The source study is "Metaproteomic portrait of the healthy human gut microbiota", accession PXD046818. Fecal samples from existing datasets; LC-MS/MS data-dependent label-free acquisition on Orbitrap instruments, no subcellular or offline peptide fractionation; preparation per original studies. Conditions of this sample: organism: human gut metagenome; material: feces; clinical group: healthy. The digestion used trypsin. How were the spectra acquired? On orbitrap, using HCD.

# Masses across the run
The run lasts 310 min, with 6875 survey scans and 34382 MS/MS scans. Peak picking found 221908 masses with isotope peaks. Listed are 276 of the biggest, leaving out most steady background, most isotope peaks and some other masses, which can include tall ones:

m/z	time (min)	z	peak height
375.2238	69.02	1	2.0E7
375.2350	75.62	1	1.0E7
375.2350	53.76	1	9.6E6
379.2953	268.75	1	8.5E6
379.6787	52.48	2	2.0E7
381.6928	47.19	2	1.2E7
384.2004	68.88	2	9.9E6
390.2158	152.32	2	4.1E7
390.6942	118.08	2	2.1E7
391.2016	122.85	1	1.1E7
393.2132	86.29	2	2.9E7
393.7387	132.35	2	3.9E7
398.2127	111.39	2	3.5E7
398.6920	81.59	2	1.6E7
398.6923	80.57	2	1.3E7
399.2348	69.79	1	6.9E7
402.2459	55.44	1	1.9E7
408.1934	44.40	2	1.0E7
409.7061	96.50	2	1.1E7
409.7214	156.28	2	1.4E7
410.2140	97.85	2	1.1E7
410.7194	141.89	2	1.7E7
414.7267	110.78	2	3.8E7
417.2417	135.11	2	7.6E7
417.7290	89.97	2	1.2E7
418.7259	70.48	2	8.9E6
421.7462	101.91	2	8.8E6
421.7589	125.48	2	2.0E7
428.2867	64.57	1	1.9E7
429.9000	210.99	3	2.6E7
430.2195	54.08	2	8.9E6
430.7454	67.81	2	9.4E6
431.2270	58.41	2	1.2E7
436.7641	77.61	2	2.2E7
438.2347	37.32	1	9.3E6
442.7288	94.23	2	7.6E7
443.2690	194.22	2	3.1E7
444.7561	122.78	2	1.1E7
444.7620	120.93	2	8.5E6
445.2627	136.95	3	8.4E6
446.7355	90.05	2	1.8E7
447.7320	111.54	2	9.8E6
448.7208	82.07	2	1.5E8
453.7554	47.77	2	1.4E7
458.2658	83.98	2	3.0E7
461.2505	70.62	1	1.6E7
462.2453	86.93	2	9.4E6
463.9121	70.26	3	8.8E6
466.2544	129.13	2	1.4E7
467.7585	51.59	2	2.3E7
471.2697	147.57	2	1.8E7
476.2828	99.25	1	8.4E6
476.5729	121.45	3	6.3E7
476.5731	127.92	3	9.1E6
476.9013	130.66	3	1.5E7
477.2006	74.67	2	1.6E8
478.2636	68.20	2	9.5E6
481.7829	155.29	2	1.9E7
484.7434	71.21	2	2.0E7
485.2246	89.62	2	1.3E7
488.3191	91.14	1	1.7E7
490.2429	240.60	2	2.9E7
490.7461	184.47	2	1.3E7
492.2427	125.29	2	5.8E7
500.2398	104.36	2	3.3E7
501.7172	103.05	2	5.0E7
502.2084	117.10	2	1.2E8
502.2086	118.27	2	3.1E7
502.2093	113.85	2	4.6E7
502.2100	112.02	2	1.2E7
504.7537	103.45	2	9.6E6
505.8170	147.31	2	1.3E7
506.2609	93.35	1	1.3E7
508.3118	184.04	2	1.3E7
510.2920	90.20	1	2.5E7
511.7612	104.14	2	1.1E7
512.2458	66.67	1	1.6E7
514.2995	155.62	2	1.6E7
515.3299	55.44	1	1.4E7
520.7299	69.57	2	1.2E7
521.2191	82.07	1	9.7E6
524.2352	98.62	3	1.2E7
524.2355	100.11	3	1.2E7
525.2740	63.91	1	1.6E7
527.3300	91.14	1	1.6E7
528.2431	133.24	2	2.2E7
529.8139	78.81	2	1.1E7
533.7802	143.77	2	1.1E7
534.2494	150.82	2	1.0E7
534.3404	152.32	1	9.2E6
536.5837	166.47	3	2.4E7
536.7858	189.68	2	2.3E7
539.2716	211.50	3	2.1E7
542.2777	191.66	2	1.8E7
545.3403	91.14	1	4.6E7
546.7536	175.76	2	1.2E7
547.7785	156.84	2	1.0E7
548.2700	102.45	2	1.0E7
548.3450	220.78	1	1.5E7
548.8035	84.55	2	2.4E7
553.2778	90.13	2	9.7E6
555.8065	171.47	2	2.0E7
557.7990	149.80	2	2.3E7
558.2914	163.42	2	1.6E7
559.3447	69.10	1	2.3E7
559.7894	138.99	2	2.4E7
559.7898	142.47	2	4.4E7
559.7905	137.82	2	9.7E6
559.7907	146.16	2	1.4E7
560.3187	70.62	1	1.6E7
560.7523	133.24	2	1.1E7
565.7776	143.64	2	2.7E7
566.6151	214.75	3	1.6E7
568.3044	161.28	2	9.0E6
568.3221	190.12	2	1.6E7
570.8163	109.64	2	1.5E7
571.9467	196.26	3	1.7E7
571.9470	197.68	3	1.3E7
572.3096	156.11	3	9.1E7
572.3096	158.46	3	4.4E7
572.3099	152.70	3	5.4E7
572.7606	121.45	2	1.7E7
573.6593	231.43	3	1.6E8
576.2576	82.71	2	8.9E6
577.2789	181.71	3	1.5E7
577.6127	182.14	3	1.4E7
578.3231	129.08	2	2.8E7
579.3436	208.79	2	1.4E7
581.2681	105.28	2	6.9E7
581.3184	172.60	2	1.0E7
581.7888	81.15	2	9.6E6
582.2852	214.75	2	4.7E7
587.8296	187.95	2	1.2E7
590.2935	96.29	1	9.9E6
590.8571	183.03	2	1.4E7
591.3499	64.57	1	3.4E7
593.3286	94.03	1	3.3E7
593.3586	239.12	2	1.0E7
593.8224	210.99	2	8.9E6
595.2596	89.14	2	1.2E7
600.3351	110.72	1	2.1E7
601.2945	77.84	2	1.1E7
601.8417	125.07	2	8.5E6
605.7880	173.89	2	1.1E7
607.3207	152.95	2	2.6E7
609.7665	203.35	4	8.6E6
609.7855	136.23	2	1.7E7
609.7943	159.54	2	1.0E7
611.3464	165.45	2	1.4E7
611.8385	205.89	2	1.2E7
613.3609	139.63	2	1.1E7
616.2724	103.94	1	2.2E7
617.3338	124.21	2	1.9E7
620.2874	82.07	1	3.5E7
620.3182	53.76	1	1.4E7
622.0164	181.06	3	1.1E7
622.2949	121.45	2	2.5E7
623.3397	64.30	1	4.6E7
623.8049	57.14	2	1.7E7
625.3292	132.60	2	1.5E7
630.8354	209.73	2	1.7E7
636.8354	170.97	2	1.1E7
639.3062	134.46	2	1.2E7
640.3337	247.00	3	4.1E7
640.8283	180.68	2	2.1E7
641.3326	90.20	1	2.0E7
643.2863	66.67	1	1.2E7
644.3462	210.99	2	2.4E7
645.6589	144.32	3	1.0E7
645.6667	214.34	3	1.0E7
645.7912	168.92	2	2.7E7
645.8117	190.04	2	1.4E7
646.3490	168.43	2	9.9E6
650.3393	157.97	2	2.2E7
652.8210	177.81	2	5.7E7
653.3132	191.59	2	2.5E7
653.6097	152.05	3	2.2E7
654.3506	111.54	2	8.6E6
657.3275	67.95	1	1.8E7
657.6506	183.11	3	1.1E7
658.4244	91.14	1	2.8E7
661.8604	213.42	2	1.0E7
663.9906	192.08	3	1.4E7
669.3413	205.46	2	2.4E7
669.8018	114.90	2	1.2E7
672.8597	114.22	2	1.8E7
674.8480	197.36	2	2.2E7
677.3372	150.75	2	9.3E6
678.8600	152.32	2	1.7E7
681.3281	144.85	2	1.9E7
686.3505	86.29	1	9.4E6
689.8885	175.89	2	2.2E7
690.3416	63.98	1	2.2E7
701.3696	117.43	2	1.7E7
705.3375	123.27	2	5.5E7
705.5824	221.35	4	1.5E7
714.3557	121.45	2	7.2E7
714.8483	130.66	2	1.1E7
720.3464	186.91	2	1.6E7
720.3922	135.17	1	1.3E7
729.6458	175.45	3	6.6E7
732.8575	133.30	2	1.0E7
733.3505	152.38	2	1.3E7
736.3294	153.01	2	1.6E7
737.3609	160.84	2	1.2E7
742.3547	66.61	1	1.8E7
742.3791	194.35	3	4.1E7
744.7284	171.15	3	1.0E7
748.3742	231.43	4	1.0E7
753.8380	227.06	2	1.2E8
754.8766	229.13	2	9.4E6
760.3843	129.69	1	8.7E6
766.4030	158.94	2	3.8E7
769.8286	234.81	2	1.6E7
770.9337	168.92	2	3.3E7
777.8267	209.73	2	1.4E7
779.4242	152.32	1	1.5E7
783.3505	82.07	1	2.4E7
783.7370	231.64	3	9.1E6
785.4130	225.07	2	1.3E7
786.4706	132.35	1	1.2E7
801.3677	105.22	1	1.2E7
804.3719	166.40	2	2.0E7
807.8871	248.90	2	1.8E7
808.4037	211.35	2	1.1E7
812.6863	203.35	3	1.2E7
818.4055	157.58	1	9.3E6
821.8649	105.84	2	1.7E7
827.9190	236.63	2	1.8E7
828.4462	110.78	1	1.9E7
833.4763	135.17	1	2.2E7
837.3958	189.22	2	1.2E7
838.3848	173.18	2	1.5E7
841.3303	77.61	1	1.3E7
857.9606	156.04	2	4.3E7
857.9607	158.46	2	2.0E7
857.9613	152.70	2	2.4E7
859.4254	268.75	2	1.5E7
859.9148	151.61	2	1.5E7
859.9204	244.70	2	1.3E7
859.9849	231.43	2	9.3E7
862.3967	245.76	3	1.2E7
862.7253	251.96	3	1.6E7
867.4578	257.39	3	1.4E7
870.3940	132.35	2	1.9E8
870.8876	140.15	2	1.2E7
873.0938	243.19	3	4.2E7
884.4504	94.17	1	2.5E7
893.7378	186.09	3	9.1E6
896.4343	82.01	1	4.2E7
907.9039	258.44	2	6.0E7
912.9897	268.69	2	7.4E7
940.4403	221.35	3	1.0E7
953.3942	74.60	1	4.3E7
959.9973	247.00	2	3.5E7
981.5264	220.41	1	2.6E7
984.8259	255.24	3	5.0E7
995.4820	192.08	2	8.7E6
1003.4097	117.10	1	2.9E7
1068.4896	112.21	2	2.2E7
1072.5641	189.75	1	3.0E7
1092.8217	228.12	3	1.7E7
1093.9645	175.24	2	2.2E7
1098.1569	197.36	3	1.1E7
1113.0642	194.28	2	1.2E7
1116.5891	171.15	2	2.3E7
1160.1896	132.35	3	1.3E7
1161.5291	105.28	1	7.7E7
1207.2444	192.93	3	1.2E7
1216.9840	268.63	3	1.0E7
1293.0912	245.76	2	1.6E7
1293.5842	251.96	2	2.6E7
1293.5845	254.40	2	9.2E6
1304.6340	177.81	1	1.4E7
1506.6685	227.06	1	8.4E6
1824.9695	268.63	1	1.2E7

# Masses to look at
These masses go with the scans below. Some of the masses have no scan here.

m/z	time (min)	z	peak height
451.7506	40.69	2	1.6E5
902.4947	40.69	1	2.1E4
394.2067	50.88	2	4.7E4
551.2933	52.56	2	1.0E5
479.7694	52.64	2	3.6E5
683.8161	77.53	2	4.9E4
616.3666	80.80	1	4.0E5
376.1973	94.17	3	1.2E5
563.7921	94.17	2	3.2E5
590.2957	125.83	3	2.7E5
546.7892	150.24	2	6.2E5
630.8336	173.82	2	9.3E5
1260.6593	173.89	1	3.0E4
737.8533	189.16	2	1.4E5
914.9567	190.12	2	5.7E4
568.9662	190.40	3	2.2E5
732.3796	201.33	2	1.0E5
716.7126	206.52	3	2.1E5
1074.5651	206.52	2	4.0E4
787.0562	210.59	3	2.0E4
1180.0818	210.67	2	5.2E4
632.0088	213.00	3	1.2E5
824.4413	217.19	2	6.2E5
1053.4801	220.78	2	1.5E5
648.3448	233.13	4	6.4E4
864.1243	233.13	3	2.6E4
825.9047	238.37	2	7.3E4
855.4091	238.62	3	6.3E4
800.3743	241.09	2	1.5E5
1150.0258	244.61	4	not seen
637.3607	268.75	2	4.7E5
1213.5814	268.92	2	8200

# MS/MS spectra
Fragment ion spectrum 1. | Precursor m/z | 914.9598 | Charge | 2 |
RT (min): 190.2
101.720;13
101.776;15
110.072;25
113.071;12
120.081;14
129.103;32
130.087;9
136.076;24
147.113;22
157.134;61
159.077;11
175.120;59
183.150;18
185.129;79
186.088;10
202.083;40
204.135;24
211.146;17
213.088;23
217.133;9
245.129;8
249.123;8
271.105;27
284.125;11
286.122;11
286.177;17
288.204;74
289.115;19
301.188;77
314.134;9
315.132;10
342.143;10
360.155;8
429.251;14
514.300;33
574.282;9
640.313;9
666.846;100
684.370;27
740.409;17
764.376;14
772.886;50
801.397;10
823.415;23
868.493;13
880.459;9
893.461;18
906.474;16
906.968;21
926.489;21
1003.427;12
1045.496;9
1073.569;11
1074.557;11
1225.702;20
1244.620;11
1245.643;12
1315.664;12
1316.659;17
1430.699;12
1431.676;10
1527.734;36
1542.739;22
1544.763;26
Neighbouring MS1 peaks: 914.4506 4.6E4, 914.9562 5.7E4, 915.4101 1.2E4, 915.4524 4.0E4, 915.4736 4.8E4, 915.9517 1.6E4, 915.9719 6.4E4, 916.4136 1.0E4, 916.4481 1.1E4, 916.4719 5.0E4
Candidates, best first:
#1 SNSAEDPFIAIHAESKL	moderate
Annotation: 110.072 (imm. H); 120.081 (imm. F); 202.083 (b2+); 271.105 (b3-H2O+); 289.115 (b3+); 342.143 (b4-H2O+); 360.155 (b4+); 684.370 (y6+); 868.493 (y8+); 1225.702 (y11+)

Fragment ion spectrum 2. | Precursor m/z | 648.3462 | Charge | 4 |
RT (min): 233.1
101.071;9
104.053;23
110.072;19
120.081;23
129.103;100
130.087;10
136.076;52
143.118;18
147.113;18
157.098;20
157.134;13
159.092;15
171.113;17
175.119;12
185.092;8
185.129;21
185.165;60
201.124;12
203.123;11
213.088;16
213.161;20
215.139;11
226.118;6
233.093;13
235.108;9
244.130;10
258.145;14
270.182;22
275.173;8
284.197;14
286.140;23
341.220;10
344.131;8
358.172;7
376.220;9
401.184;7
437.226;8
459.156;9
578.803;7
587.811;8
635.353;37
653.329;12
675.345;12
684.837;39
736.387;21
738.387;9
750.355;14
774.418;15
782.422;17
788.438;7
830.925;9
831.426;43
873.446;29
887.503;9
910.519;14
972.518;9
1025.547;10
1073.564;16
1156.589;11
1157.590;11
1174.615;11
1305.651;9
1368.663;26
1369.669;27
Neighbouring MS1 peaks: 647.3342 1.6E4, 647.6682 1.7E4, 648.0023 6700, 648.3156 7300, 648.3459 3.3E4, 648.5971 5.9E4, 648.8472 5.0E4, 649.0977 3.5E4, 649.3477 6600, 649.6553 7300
Candidates, best first:
#1 VLNDKFGILDGLMTTVHSTTATQK	very strong
Annotation: 101.071 (imm. Q); 104.053 (imm. M); 110.072 (imm. H); 120.081 (imm. F); 129.103 (y1-H2O+); 130.087 (y1-NH3+); 147.113 (y1+); 185.165 (a2+); 213.161 (b2+); 258.145 (y2-NH3+); 275.173 (y2+); 284.197 (internal-GIL); 286.140 (internal-LDG); 358.172 (internal-NDK); 376.220 (y3+); 437.226 (y8++); 578.803 (y11-H2O++); 587.811 (y11++); 653.329 (y12++); 736.387 (y7+); 738.387 (y14++); 774.418 (b7+); 873.446 (y8+); 887.503 (b8+); 972.518 (y9+); 1073.564 (y10+); 1157.590 (y11-NH3+); 1174.615 (y11+); 1305.651 (y12+)

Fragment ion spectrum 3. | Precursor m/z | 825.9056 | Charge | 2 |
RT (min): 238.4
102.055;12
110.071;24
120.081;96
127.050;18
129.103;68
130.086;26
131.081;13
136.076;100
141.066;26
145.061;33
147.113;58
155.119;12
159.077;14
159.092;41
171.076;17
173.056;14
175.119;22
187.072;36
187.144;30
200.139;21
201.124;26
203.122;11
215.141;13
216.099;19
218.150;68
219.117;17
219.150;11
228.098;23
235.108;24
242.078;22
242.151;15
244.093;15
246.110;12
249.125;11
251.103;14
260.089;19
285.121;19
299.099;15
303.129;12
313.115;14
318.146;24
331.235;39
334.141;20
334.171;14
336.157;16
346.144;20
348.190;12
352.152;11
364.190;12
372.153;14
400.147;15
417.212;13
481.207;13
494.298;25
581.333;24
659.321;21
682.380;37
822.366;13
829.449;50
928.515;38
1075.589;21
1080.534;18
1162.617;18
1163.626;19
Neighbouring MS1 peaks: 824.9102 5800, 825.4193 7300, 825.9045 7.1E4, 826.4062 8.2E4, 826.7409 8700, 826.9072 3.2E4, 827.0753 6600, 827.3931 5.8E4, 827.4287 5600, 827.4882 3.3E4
Candidates, best first:
#1 ADGSGTSFVFTSYLAK	very strong
Annotation: 120.081 (imm. F); 127.050 (internal-GS-H2O); 129.103 (y1-H2O+); 130.086 (y1-NH3+); 136.076 (imm. Y); 145.061 (internal-GS); 147.113 (y1+); 159.077 (a2+); 173.056 (internal-DG); 187.072 (b2+); 200.139 (y2-H2O+); 201.124 (y2-NH3+); 216.099 (a3+); 218.150 (y2+); 228.098 (internal-SGT-H2O); 235.108 (internal-SF); 242.078 (internal-DGS-H2O); 244.093 (b3+); 246.110 (internal-SGT); 249.125 (internal-FT); 251.103 (internal-SY); 260.089 (internal-DGS); 303.129 (internal-GSGT); 313.115 (b4-H2O+); 318.146 (internal-TSF-H2O); 331.235 (y3+); 334.141 (internal-TSY-H2O); 336.157 (internal-TSF); 348.190 (internal-VFT); 352.152 (internal-TSY); 364.190 (internal-SYL); 494.298 (y4+); 581.333 (y5+); 682.380 (y6+); 822.366 (b9+); 829.449 (y7+); 928.515 (y8+); 1075.589 (y9+); 1162.617 (y10+); 1163.626 (y10+ 13C)

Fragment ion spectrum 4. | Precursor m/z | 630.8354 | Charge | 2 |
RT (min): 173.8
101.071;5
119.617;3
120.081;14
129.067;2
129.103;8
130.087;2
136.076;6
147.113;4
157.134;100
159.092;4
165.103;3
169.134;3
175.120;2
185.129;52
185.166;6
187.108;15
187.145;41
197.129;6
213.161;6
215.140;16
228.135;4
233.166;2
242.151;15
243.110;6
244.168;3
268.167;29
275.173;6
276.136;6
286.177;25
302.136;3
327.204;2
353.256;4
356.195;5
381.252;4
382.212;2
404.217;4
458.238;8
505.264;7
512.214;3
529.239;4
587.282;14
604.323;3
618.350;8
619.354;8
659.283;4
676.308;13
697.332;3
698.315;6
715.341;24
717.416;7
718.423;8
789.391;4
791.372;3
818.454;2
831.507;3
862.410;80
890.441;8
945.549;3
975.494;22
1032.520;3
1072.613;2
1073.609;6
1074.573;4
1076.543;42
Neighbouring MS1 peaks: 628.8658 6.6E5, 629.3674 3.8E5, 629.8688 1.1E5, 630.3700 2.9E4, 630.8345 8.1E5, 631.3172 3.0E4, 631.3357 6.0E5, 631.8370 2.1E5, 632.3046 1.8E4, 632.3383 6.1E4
Candidates, best first:
#1 AITIFQERDPA	very strong
Annotation: 101.071 (imm. Q); 120.081 (imm. F); 157.134 (a2+); 185.129 (b2+); 187.108 (y2+); 187.145 (internal-IT-CO); 197.129 (internal-IT-H2O); 215.140 (internal-IT); 268.167 (b3-H2O+); 276.136 (internal-FQ); 286.177 (b3+); 302.136 (y3+); 381.252 (b4-H2O+); 458.238 (y4+); 529.239 (internal-QERD); 587.282 (y5+); 697.332 (y6-H2O+); 698.315 (y6-NH3+); 715.341 (y6+); 862.410 (y7+); 975.494 (y8+); 1074.573 (b9+); 1076.543 (y9+)

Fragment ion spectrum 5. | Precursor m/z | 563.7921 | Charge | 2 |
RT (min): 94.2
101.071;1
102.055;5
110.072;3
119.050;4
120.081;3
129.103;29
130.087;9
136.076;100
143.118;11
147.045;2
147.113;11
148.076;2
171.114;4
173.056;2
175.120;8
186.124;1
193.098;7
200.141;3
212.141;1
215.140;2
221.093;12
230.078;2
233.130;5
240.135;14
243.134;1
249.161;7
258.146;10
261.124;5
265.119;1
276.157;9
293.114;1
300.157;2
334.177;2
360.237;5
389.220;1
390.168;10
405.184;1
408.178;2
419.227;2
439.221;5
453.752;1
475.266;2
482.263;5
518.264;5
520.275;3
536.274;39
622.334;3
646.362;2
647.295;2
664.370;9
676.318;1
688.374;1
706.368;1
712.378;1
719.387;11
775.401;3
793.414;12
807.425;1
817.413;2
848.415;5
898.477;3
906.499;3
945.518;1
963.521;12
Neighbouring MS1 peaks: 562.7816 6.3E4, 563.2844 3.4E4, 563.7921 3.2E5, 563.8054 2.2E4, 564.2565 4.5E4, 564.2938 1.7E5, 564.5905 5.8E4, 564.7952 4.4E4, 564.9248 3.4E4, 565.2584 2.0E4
Candidates, best first:
#1 YGIEKPYEK	very strong
Annotation: 102.055 (imm. E); 129.103 (y1-H2O+); 130.087 (y1-NH3+); 136.076 (imm. Y); 143.118 (internal-GI-CO); 147.113 (y1+); 171.114 (internal-GI); 193.098 (a2+); 215.140 (internal-IE-CO); 221.093 (b2+); 233.130 (internal-PY-CO); 243.134 (internal-IE); 258.146 (y2-H2O+); 261.124 (internal-PY); 265.119 (internal-YE-CO); 276.157 (y2+); 293.114 (internal-YE); 300.157 (internal-GIE); 334.177 (b3+); 389.220 (internal-KPY); 390.168 (internal-PYE); 439.221 (y3+); 453.752 (y7++); 482.263 (y8++); 518.264 (y4-H2O+); 536.274 (y4+); 646.362 (y5-H2O+); 664.370 (y5+); 688.374 (b6+); 775.401 (y6-H2O+); 793.414 (y6+); 906.499 (y7+); 945.518 (y8-H2O+); 963.521 (y8+)

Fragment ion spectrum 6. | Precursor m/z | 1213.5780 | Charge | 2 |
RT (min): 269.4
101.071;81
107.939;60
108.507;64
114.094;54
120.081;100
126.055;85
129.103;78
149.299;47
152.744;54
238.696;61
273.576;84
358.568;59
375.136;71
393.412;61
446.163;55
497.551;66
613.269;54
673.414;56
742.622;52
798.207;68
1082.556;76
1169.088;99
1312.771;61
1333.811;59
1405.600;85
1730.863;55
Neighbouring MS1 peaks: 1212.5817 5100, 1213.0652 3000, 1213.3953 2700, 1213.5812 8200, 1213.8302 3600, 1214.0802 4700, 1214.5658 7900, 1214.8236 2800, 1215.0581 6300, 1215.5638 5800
Candidates, best first: no reliable match

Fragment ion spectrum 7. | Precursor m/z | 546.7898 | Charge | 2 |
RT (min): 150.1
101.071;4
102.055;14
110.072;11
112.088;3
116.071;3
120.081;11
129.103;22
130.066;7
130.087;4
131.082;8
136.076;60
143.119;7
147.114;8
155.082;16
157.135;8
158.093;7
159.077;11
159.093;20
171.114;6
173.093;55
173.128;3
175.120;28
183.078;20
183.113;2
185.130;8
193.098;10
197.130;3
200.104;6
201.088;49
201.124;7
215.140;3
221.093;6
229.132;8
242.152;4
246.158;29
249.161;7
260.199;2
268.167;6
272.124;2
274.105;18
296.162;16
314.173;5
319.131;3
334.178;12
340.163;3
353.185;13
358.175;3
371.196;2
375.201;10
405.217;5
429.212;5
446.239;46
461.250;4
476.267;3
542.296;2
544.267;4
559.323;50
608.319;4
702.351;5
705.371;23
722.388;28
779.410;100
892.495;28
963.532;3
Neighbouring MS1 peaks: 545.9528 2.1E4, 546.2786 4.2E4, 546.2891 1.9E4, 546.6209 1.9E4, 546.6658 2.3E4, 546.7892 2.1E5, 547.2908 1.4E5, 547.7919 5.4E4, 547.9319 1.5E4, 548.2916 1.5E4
Candidates, best first:
#1 EALGYIAEAR	very strong
Annotation: 102.055 (a1+); 112.088 (imm. R-NH3); 136.076 (imm. Y); 143.119 (internal-LG-CO); 157.135 (internal-AL-CO); 158.093 (y1-NH3+); 171.114 (internal-LG); 173.093 (a2+); 175.120 (y1+); 183.078 (b2-H2O+); 185.130 (internal-AL); 193.098 (internal-GY-CO); 201.088 (b2+); 221.093 (internal-GY); 229.132 (y2-NH3+); 242.152 (internal-ALG); 246.158 (y2+); 272.124 (internal-AEA); 296.162 (b3-H2O+); 314.173 (b3+); 334.178 (internal-LGY); 353.185 (b4-H2O+); 358.175 (y3-NH3+); 371.196 (b4+); 375.201 (y3+); 405.217 (internal-ALGY); 429.212 (y4-NH3+); 446.239 (y4+); 542.296 (y5-NH3+); 559.323 (y5+); 722.388 (y6+); 779.410 (y7+); 892.495 (y8+); 963.532 (y9+)

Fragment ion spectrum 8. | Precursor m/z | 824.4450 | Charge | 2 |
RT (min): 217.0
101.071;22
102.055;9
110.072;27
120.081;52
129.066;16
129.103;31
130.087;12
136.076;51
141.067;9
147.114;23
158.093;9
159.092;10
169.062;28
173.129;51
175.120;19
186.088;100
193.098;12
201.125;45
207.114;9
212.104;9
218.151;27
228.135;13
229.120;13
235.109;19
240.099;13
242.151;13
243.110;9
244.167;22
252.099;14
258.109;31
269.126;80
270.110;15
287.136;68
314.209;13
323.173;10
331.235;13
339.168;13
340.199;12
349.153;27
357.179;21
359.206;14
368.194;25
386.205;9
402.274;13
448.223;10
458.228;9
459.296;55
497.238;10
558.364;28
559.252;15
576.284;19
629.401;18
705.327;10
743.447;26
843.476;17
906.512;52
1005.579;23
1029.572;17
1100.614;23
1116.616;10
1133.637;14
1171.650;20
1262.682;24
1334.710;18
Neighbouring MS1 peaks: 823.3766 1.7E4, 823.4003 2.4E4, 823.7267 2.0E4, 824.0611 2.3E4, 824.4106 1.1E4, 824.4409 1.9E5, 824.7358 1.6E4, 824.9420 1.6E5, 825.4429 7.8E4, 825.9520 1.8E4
Candidates, best first:
#1 GQTVEQVYNAVGALAK	very strong
Annotation: 101.071 (imm. Q); 102.055 (imm. E); 129.066 (internal-GA); 129.103 (y1-H2O+); 130.087 (y1-NH3+); 136.076 (imm. Y); 147.114 (y1+); 158.093 (a2+); 169.062 (b2-NH3+); 186.088 (b2+); 201.125 (y2-NH3+); 218.151 (y2+); 228.135 (internal-QV); 229.120 (internal-VE); 240.099 (internal-EQ-H2O); 242.151 (internal-GAL); 258.109 (internal-EQ); 269.126 (b3-H2O+); 270.110 (b3-NH3+); 287.136 (b3+); 314.209 (y3-NH3+); 331.235 (y3+); 339.168 (internal-VEQ-H2O); 349.153 (internal-YNA); 357.179 (internal-VEQ); 368.194 (b4-H2O+); 386.205 (b4+); 402.274 (y4+); 448.223 (internal-VYNA); 458.228 (internal-QTVE); 459.296 (y5+); 497.238 (b5-H2O+); 558.364 (y6+); 629.401 (y7+); 743.447 (y8+); 906.512 (y9+); 1005.579 (y10+); 1116.616 (y11-NH3+); 1133.637 (y11+); 1262.682 (y12+)

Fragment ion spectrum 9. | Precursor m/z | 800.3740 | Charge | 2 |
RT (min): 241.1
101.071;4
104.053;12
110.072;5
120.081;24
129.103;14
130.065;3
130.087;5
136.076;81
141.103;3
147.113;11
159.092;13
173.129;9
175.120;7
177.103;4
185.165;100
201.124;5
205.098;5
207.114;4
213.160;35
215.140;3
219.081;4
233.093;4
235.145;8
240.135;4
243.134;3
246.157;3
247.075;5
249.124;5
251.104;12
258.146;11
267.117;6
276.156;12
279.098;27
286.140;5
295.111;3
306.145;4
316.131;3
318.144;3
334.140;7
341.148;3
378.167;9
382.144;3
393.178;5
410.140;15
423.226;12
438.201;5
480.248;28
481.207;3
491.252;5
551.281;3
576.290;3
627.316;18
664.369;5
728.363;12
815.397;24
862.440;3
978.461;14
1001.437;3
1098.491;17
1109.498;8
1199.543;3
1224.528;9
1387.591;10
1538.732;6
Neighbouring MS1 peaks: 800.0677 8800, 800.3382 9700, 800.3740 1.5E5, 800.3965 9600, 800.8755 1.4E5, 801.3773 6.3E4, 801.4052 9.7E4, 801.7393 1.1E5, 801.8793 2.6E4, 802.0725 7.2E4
Candidates, best first:
#1 LVYDMYSTFGFEK	very strong
Annotation: 104.053 (imm. M); 120.081 (imm. F); 129.103 (y1-H2O+); 130.087 (y1-NH3+); 136.076 (imm. Y); 147.113 (y1+); 177.103 (internal-FG-CO); 185.165 (a2+); 205.098 (internal-FG); 213.160 (b2+); 219.081 (internal-DM-CO); 233.093 (internal-YS-H2O); 247.075 (internal-DM); 249.124 (internal-TF); 251.104 (internal-YS); 258.146 (y2-H2O+); 267.117 (internal-MY-CO); 276.156 (y2+); 279.098 (internal-YD); 295.111 (internal-MY); 306.145 (internal-TFG); 316.131 (internal-GFE-H2O); 334.140 (internal-GFE); 378.167 (internal-VYD); 382.144 (internal-MYS); 393.178 (internal-STFG); 410.140 (internal-YDM); 423.226 (y3+); 480.248 (y4+); 481.207 (internal-FGFE); 491.252 (b4+); 627.316 (y5+); 728.363 (y6+); 815.397 (y7+); 978.461 (y8+); 1109.498 (y9+); 1224.528 (y10+); 1387.591 (y11+)

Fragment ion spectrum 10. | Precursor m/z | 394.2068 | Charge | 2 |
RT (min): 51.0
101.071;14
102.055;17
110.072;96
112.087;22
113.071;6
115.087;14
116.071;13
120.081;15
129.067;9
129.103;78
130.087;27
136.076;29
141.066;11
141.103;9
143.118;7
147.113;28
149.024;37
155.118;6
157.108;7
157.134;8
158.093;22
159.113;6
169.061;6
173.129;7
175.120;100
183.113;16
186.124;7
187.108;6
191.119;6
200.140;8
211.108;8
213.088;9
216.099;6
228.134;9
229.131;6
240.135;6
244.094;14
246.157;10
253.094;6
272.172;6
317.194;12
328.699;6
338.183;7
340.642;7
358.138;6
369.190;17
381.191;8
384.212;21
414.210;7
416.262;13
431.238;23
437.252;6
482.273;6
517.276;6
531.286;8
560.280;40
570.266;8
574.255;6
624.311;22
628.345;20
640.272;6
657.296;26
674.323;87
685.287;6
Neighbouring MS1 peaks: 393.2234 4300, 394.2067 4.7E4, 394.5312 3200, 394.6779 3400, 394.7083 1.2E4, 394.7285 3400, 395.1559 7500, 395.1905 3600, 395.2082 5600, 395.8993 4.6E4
Candidates, best first:
#1 INENAAR	very strong
Annotation: 102.055 (imm. E); 112.087 (imm. R-NH3); 157.108 (y1-H2O+); 158.093 (y1-NH3+); 175.120 (y1+); 200.140 (a2+); 211.108 (b2-NH3+); 228.134 (b2+); 229.131 (y2-NH3+); 246.157 (y2+); 317.194 (y3+); 358.138 (internal-NEN); 414.210 (y4-NH3+); 431.238 (y4+); 560.280 (y5+); 657.296 (y6-NH3+); 674.323 (y6+)

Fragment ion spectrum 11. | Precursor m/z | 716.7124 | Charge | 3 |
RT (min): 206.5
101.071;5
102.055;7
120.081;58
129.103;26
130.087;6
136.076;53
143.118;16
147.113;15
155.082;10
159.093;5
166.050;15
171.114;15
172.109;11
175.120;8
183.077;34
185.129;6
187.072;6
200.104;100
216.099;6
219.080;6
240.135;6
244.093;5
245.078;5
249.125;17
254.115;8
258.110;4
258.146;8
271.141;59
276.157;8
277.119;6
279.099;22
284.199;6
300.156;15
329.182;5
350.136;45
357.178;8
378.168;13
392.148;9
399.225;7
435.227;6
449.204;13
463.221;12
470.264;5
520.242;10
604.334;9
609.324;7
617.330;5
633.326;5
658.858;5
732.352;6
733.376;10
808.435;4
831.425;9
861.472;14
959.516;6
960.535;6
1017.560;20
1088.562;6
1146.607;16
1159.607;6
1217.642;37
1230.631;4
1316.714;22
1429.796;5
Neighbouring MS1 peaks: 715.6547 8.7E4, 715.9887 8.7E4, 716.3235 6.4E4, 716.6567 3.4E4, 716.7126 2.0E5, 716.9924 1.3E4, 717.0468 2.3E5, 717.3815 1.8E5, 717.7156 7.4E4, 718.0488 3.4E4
Candidates, best first:
#1 AQAVYDALVAEGVKESQLEK	very strong
Annotation: 101.071 (imm. Q); 102.055 (imm. E); 129.103 (y1-H2O+); 130.087 (y1-NH3+); 136.076 (imm. Y); 143.118 (internal-AV-CO); 147.113 (y1+); 171.114 (internal-AV); 172.109 (a2+); 183.077 (b2-NH3+); 185.129 (internal-AL); 187.072 (internal-DA); 200.104 (b2+); 216.099 (internal-SQ); 254.115 (b3-NH3+); 258.110 (internal-AEG); 258.146 (y2-H2O+); 271.141 (b3+); 276.157 (y2+); 279.099 (internal-YD); 284.199 (internal-ALV); 300.156 (internal-DAL); 329.182 (internal-SQL); 350.136 (internal-YDA); 357.178 (internal-VAEG); 378.168 (internal-VYD); 399.225 (internal-DALV); 449.204 (internal-AVYD); 463.221 (internal-YDAL); 604.334 (y5+); 609.324 (y11++); 658.858 (y12++); 733.376 (y6+); 808.435 (y15++); 861.472 (y7+); 960.535 (y8+); 1017.560 (y9+); 1146.607 (y10+); 1217.642 (y11+); 1316.714 (y12+); 1429.796 (y13+)

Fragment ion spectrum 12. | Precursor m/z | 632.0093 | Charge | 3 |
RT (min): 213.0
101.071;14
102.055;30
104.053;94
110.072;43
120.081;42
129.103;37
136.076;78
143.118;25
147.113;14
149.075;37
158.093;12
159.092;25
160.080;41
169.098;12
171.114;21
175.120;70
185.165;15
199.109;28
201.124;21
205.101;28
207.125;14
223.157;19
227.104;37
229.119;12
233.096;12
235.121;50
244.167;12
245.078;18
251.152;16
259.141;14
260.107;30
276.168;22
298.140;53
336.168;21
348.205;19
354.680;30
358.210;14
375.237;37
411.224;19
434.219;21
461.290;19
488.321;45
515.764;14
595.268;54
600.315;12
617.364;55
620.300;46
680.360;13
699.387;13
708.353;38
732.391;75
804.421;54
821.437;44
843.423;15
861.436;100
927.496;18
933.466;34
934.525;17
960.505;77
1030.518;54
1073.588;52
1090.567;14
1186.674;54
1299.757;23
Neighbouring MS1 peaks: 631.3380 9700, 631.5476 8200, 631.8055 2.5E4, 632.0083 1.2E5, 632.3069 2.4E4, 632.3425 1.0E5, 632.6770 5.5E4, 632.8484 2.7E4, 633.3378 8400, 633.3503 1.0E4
Candidates, best first:
#1 MQTPHILIVEDELVTR	very strong
Annotation: 101.071 (imm. Q); 102.055 (imm. E); 104.053 (imm. M); 110.072 (imm. H); 158.093 (y1-NH3+); 171.114 (internal-TP-CO); 175.120 (y1+); 199.109 (internal-TP); 201.124 (internal-VT); 207.125 (internal-PH-CO); 223.157 (internal-HI-CO); 229.119 (internal-VE); 235.121 (internal-PH); 245.078 (internal-ED); 251.152 (internal-HI); 259.141 (y2-NH3+); 260.107 (b2+); 276.168 (y2+); 298.140 (b5++); 336.168 (internal-TPH); 348.205 (internal-PHI); 354.680 (b6++); 358.210 (y3-NH3+); 375.237 (y3+); 411.224 (b7++); 461.290 (internal-PHIL); 488.321 (y4+); 595.268 (b5+); 617.364 (y5+); 680.360 (a6+); 708.353 (b6+); 732.391 (y6+); 821.437 (b7+); 843.423 (y7-H2O+); 861.436 (y7+); 934.525 (b8+); 960.505 (y8+); 1073.588 (y9+); 1186.674 (y10+); 1299.757 (y11+)

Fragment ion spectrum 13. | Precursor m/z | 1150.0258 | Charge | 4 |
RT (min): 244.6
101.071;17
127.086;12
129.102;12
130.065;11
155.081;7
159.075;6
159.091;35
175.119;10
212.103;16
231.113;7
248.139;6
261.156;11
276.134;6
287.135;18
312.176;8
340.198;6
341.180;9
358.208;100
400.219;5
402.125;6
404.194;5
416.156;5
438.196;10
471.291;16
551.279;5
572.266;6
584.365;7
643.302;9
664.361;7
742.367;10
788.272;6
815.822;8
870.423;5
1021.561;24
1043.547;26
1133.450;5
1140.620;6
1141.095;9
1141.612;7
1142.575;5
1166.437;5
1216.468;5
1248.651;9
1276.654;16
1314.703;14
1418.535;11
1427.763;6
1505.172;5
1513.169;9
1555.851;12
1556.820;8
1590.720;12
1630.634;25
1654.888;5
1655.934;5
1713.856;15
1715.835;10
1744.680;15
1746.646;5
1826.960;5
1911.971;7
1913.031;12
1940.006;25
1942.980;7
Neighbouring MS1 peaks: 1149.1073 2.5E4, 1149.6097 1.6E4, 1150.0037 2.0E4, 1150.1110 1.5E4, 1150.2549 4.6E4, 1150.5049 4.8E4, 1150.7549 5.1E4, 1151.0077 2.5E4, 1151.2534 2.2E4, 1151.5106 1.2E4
Candidates, best first: none found

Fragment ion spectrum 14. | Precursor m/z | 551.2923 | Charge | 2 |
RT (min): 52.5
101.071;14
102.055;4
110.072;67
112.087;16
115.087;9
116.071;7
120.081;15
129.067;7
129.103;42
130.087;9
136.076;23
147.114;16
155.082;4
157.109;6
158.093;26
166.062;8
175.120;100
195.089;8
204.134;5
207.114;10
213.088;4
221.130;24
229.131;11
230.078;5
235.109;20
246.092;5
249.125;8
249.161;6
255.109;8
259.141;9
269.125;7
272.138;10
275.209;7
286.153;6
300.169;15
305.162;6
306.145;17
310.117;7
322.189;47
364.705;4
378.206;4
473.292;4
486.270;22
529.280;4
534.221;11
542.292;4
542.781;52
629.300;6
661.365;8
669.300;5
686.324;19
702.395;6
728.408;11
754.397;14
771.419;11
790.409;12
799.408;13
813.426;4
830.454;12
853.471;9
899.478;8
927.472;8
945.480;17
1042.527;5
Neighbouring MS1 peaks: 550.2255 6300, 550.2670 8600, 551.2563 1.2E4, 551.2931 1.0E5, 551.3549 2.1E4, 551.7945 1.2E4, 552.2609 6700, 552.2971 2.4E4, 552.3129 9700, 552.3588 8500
Candidates, best first:
#1 RDQTQGLQR	very strong
Annotation: 101.071 (imm. Q); 112.087 (imm. R-NH3); 157.109 (y1-H2O+); 158.093 (y1-NH3+); 175.120 (y1+); 255.109 (b2-NH3+); 272.138 (b2+); 286.153 (y2-NH3+); 306.145 (b5-H2O++); 473.292 (y4+); 542.292 (parent-H2O++); 542.781 (parent-NH3++); 629.300 (b5+); 669.300 (b6-NH3+); 686.324 (b6+); 702.395 (y6+); 771.419 (a7+); 799.408 (b7+); 813.426 (y7-NH3+); 830.454 (y7+); 899.478 (a8+); 927.472 (b8+); 945.480 (y8+)

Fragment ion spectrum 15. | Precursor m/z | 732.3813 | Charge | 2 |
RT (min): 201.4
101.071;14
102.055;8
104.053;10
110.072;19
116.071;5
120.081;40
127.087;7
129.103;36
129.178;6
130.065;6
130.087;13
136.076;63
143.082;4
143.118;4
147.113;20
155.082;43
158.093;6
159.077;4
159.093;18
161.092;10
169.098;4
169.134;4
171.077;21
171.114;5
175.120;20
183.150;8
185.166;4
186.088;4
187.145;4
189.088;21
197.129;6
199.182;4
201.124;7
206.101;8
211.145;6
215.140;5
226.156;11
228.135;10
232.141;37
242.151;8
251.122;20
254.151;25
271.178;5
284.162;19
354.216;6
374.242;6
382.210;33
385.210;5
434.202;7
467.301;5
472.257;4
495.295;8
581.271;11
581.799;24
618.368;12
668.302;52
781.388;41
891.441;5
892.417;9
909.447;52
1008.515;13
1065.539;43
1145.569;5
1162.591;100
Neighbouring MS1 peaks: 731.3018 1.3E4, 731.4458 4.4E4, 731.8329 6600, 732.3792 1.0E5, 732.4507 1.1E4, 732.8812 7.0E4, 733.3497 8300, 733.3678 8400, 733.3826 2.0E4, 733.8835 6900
Candidates, best first:
#1 STLPGVQISFSDGR	very strong
Annotation: 101.071 (imm. Q); 120.081 (imm. F); 127.087 (internal-PG-CO); 155.082 (internal-PG); 158.093 (y1-NH3+); 161.092 (a2+); 171.077 (b2-H2O+); 175.120 (y1+); 183.150 (internal-LP-CO); 187.145 (internal-TL-CO); 189.088 (b2+); 197.129 (internal-TL-H2O); 201.124 (internal-IS); 211.145 (internal-LP); 215.140 (internal-TL); 228.135 (internal-VQ); 232.141 (y2+); 242.151 (internal-QI); 254.151 (internal-PGV); 284.162 (b3-H2O+); 382.210 (internal-PGVQ); 434.202 (y4+); 495.295 (internal-PGVQI); 581.271 (y5+); 581.799 (y11++); 668.302 (y6+); 781.388 (y7+); 891.441 (y8-H2O+); 892.417 (y8-NH3+); 909.447 (y8+); 1008.515 (y9+); 1065.539 (y10+); 1145.569 (y11-NH3+); 1162.591 (y11+)

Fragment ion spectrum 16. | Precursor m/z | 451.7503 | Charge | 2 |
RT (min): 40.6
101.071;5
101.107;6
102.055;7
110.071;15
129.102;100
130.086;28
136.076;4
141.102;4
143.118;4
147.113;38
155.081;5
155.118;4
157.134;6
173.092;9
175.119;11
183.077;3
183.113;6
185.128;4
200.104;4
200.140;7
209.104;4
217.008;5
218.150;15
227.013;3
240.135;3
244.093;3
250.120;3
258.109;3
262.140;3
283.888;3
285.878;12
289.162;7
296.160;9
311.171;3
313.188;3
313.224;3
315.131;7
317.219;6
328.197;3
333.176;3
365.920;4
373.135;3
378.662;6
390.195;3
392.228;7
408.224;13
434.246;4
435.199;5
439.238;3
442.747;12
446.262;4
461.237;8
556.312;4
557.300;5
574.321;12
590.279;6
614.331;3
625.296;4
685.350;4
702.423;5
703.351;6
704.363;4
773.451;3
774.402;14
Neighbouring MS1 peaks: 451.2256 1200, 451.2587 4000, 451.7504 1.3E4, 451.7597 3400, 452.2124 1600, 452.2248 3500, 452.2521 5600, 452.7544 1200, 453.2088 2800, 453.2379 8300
Candidates, best first:
#1 KAIEQDAK	very strong
Annotation: 101.071 (imm. Q); 101.107 (a1+); 102.055 (imm. E); 129.102 (y1-H2O+); 130.086 (y1-NH3+); 147.113 (y1+); 183.113 (b2-NH3+); 200.140 (b2+); 218.150 (y2+); 313.224 (b3+); 315.131 (internal-QDA); 333.176 (y3+); 373.135 (internal-EQD); 442.747 (parent-H2O++); 461.237 (y4+); 590.279 (y5+); 685.350 (b6+); 774.402 (y7+)

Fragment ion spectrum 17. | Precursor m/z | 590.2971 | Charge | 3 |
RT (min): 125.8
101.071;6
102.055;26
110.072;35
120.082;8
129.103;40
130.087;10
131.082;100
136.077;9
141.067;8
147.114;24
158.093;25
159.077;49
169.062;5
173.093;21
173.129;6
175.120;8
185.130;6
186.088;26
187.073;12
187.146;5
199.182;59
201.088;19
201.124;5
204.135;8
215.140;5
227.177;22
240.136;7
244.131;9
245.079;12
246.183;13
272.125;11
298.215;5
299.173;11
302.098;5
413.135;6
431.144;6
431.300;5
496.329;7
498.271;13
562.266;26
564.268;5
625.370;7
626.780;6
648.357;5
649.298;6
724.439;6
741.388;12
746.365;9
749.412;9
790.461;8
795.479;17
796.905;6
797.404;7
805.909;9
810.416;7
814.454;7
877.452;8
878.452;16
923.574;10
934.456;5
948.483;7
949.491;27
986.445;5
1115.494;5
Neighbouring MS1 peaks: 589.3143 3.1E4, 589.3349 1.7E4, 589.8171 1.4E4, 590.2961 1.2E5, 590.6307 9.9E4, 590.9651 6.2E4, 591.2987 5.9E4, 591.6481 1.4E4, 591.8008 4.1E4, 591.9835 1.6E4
Candidates, best first:
#1 SAEGEDEQKAVEHLVK	very strong
Annotation: 101.071 (imm. Q); 102.055 (imm. E); 110.072 (imm. H); 129.103 (y1-H2O+); 130.087 (y1-NH3+); 131.082 (a2+); 141.067 (b2-H2O+); 147.114 (y1+); 159.077 (b2+); 246.183 (y2+); 302.098 (internal-GED); 431.144 (internal-EGED); 496.329 (y4+); 625.370 (y5+); 648.357 (y11++); 724.439 (y6+); 741.388 (y13++); 795.479 (y7+); 796.905 (y14-H2O++); 797.404 (y14-H2O++ 13C); 805.909 (y14++); 923.574 (y8+)

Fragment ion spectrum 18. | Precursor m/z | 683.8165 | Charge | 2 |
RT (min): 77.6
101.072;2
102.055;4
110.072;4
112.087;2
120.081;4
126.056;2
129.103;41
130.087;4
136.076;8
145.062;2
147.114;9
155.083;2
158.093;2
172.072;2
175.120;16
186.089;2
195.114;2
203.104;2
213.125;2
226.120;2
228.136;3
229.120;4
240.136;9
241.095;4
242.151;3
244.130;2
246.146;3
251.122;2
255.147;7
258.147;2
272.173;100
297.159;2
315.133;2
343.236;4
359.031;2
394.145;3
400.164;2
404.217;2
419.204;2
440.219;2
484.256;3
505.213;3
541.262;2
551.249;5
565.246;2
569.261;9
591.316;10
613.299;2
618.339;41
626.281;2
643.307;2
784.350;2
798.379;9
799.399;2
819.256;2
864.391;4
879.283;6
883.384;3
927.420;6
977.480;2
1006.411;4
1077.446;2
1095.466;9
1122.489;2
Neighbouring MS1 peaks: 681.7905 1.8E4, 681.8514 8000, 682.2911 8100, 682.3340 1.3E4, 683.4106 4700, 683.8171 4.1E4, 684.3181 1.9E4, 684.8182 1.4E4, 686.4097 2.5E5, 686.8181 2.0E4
Candidates, best first:
#1 (pyro)-QAEKEGQEPDPR	very strong
Annotation: 101.072 (imm. Q); 102.055 (imm. E); 112.087 (imm. R-NH3); 155.083 (a2+); 158.093 (y1-NH3+); 175.120 (y1+); 186.089 (internal-GQ); 240.136 (internal-EK-H2O); 255.147 (y2-NH3+); 258.147 (internal-EK); 272.173 (y2+); 315.133 (internal-EGQ); 440.219 (b4+); 484.256 (y4+); 541.262 (a5+); 551.249 (b5-H2O+); 569.261 (b5+); 613.299 (y5+); 626.281 (b6+); 798.379 (y7+); 883.384 (b8+); 927.420 (y8+); 1077.446 (b10-H2O+); 1095.466 (b10+)

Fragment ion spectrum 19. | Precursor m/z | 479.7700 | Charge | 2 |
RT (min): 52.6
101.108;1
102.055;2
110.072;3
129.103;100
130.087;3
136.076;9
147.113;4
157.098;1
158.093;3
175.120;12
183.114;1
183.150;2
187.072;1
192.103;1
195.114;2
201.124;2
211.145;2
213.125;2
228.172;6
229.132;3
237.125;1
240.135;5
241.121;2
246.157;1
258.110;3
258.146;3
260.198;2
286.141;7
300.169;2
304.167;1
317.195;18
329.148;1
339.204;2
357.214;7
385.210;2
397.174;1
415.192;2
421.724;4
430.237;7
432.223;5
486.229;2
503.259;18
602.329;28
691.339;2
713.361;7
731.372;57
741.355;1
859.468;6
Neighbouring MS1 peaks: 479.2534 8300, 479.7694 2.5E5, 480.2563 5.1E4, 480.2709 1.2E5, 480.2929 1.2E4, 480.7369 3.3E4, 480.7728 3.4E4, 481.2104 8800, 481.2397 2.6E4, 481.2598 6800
Candidates, best first:
#1 VKEVADAAR	very strong
Annotation: 101.108 (imm. K); 102.055 (imm. E); 158.093 (y1-NH3+); 175.120 (y1+); 187.072 (internal-AD); 211.145 (b2-NH3+); 228.172 (b2+); 229.132 (y2-NH3+); 240.135 (internal-KE-H2O); 246.157 (y2+); 258.110 (internal-ADA); 258.146 (internal-KE); 286.141 (internal-VAD); 300.169 (y3-NH3+); 317.195 (y3+); 329.148 (internal-ADAA); 339.204 (b3-H2O+); 357.214 (b3+); 415.192 (y4-NH3+); 421.724 (y8-NH3++); 430.237 (y8++); 432.223 (y4+); 486.229 (y5-NH3+); 503.259 (y5+); 602.329 (y6+); 713.361 (y7-H2O+); 731.372 (y7+); 859.468 (y8+)

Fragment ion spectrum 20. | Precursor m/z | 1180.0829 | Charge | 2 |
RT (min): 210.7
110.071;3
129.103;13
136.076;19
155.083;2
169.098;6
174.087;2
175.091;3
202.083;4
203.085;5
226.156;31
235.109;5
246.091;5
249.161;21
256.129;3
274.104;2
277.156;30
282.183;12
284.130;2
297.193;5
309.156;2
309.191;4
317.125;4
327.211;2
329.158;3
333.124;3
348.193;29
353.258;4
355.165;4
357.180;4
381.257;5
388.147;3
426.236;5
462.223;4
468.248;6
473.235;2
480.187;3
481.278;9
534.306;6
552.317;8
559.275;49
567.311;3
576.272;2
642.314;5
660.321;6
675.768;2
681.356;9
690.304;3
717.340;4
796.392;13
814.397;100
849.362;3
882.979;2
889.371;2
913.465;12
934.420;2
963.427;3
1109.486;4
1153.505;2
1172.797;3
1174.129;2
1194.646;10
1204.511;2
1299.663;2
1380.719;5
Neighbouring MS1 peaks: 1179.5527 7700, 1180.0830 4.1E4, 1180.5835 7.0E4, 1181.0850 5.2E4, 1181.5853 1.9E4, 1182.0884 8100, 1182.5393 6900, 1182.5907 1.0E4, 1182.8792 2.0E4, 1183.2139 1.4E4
Candidates, best first:
#1 IYAMNSEGLGEPALVPGTPKAED	strong
Annotation: 136.076 (imm. Y); 155.083 (internal-PG); 169.098 (internal-PA); 174.087 (internal-NS-CO); 175.091 (internal-AM-CO); 202.083 (internal-NS); 203.085 (internal-AM); 226.156 (internal-PK); 235.109 (internal-YA); 246.091 (internal-MN); 249.161 (a2+); 256.129 (internal-PGT); 274.104 (internal-SEG); 277.156 (b2+); 282.183 (internal-PAL); 297.193 (internal-PKA); 333.124 (internal-MNS); 348.193 (b3+); 355.165 (internal-GEPA); 357.180 (internal-EGLG); 388.147 (internal-NSEG); 426.236 (internal-PKAE); 462.223 (y4+); 481.278 (internal-PGTPK); 552.317 (internal-PGTPKA); 559.275 (y5+); 642.314 (y6-H2O+); 660.321 (y6+); 717.340 (y7+); 796.392 (y8-H2O+); 814.397 (y8+); 913.465 (y9+); 1194.646 (y12+)

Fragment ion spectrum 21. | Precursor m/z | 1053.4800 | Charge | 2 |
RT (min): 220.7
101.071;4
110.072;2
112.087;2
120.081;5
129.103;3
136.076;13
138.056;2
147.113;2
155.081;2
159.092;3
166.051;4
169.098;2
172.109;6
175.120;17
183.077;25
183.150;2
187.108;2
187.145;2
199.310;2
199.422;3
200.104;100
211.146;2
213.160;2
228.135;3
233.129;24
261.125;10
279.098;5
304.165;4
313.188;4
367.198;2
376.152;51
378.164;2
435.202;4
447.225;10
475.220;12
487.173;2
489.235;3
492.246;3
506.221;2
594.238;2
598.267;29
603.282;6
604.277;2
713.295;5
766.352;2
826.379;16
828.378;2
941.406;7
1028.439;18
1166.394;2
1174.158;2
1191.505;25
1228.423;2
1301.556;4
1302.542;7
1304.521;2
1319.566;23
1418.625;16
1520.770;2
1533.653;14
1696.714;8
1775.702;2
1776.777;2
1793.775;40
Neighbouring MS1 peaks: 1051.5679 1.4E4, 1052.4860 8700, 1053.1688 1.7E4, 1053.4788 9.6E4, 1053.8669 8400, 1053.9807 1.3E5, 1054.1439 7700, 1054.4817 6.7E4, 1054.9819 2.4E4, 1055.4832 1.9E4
Candidates, best first:
#1 AQIPYDVQYSDIDYMER	very strong
Annotation: 101.071 (imm. Q); 112.087 (imm. R-NH3); 136.076 (imm. Y); 172.109 (a2+); 175.120 (y1+); 183.077 (b2-NH3+); 183.150 (internal-IP-CO); 200.104 (b2+); 211.146 (internal-IP); 228.135 (internal-VQ); 233.129 (internal-PY-CO); 261.125 (internal-PY); 279.098 (internal-YD); 304.165 (y2+); 313.188 (b3+); 376.152 (internal-PYD); 435.202 (y3+); 475.220 (internal-PYDV); 489.235 (internal-IPYD); 598.267 (y4+); 603.282 (internal-PYDVQ); 713.295 (y5+); 826.379 (y6+); 941.406 (y7+); 1028.439 (y8+); 1191.505 (y9+); 1301.556 (y10-H2O+); 1302.542 (y10-NH3+); 1319.566 (y10+); 1418.625 (y11+); 1533.653 (y12+); 1696.714 (y13+); 1793.775 (y14+)

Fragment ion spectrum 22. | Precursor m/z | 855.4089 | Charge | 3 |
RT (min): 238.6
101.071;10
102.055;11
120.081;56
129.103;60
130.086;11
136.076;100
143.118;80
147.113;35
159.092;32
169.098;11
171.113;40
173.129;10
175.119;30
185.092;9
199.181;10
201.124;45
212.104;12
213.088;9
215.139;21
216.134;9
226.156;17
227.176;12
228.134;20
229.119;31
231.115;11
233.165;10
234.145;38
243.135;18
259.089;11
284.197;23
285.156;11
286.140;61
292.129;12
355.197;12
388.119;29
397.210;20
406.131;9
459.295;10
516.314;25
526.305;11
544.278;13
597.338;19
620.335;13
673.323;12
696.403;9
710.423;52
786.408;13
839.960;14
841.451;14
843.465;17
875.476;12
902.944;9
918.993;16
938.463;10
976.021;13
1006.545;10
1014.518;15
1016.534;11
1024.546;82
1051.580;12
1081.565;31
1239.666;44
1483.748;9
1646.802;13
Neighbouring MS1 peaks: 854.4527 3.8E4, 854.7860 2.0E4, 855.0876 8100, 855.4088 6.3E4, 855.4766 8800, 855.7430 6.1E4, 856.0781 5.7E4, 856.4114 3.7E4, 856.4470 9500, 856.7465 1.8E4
Candidates, best first:
#1 GLIEEM(ox)ASAYEDPKEVIEFYSK	very strong
Annotation: 102.055 (imm. E); 120.081 (imm. F); 129.103 (y1-H2O+); 130.086 (y1-NH3+); 136.076 (imm. Y); 143.118 (a2+); 147.113 (y1+); 171.113 (b2+); 216.134 (y2-H2O+); 234.145 (y2+); 284.197 (b3+); 355.197 (internal-PKE); 388.119 (internal-EEM(ox)-H2O); 397.210 (y3+); 406.131 (internal-EEM(ox)); 544.278 (y4+); 620.335 (y10++); 673.323 (y5+); 786.408 (y6+); 902.944 (y15++); 938.463 (y16++); 1014.518 (y8+); 1239.666 (y10+); 1483.748 (y12+); 1646.802 (y13+)

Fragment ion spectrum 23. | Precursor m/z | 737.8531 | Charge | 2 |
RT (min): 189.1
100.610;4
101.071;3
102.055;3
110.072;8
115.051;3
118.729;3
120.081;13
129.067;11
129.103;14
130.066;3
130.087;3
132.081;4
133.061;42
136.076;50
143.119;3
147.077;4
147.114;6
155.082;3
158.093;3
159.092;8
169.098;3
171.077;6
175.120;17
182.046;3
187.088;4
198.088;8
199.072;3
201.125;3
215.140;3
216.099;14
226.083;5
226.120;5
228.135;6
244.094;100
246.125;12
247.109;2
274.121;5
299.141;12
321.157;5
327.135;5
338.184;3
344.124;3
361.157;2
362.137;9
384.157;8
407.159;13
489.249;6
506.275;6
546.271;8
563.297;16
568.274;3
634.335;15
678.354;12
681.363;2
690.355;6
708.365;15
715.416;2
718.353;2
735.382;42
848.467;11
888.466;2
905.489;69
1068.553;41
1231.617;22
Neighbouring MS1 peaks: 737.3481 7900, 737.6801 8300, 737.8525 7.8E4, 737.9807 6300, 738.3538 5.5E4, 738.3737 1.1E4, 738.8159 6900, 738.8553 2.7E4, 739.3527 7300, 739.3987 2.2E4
Candidates, best first:
#1 N(deam)QYYGITAGPAYR	moderate
#2 NQ(deam)YYGITAGPAYR	very weak
The peaks do not settle the modification site.
Annotation for the leading candidate: 101.071 (imm. Q); 129.067 (internal-AG); 136.076 (imm. Y); 155.082 (internal-GP); 158.093 (y1-NH3+); 169.098 (internal-PA); 175.120 (y1+); 215.140 (internal-IT); 216.099 (a2+); 226.083 (b2-H2O+); 226.120 (internal-AGP); 244.094 (b2+); 299.141 (internal-YY-CO); 321.157 (y2-NH3+); 327.135 (internal-YY); 338.184 (y2+); 384.157 (internal-YYG); 407.159 (b3+); 489.249 (y4-NH3+); 506.275 (y4+); 546.271 (y5-NH3+); 563.297 (y5+); 634.335 (y6+); 718.353 (y7-NH3+); 735.382 (y7+); 848.467 (y8+); 888.466 (y9-NH3+); 905.489 (y9+); 1068.553 (y10+); 1231.617 (y11+)

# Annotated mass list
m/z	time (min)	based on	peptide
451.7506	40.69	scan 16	KAIEQDAK
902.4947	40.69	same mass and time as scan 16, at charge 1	KAIEQDAK
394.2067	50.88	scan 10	INENAAR
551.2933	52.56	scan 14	RDQTQGLQR
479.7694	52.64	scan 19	VKEVADAAR
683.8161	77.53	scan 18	(pyro)-QAEKEGQEPDPR
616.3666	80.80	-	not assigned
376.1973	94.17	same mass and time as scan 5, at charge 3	YGIEKPYEK
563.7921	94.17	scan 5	YGIEKPYEK
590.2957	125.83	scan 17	SAEGEDEQKAVEHLVK
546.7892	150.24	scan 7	EALGYIAEAR
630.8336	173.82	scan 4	AITIFQERDPA
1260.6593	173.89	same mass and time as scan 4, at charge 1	AITIFQERDPA
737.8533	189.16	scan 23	N(deam)QYYGITAGPAYR (site uncertain)
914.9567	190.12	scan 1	SNSAEDPFIAIHAESKL (uncertain)
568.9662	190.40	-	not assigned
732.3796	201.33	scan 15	STLPGVQISFSDGR
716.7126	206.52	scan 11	AQAVYDALVAEGVKESQLEK
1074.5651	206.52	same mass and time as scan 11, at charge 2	AQAVYDALVAEGVKESQLEK
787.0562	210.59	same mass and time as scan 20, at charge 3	IYAMNSEGLGEPALVPGTPKAED
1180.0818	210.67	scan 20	IYAMNSEGLGEPALVPGTPKAED
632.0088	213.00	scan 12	MQTPHILIVEDELVTR
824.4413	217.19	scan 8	GQTVEQVYNAVGALAK
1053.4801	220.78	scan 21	AQIPYDVQYSDIDYMER
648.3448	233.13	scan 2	VLNDKFGILDGLMTTVHSTTATQK
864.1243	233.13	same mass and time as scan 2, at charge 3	VLNDKFGILDGLMTTVHSTTATQK
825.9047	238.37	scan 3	ADGSGTSFVFTSYLAK
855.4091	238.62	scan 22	GLIEEM(ox)ASAYEDPKEVIEFYSK
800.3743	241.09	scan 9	LVYDMYSTFGFEK
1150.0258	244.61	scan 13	not assigned
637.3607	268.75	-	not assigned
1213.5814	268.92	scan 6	not assigned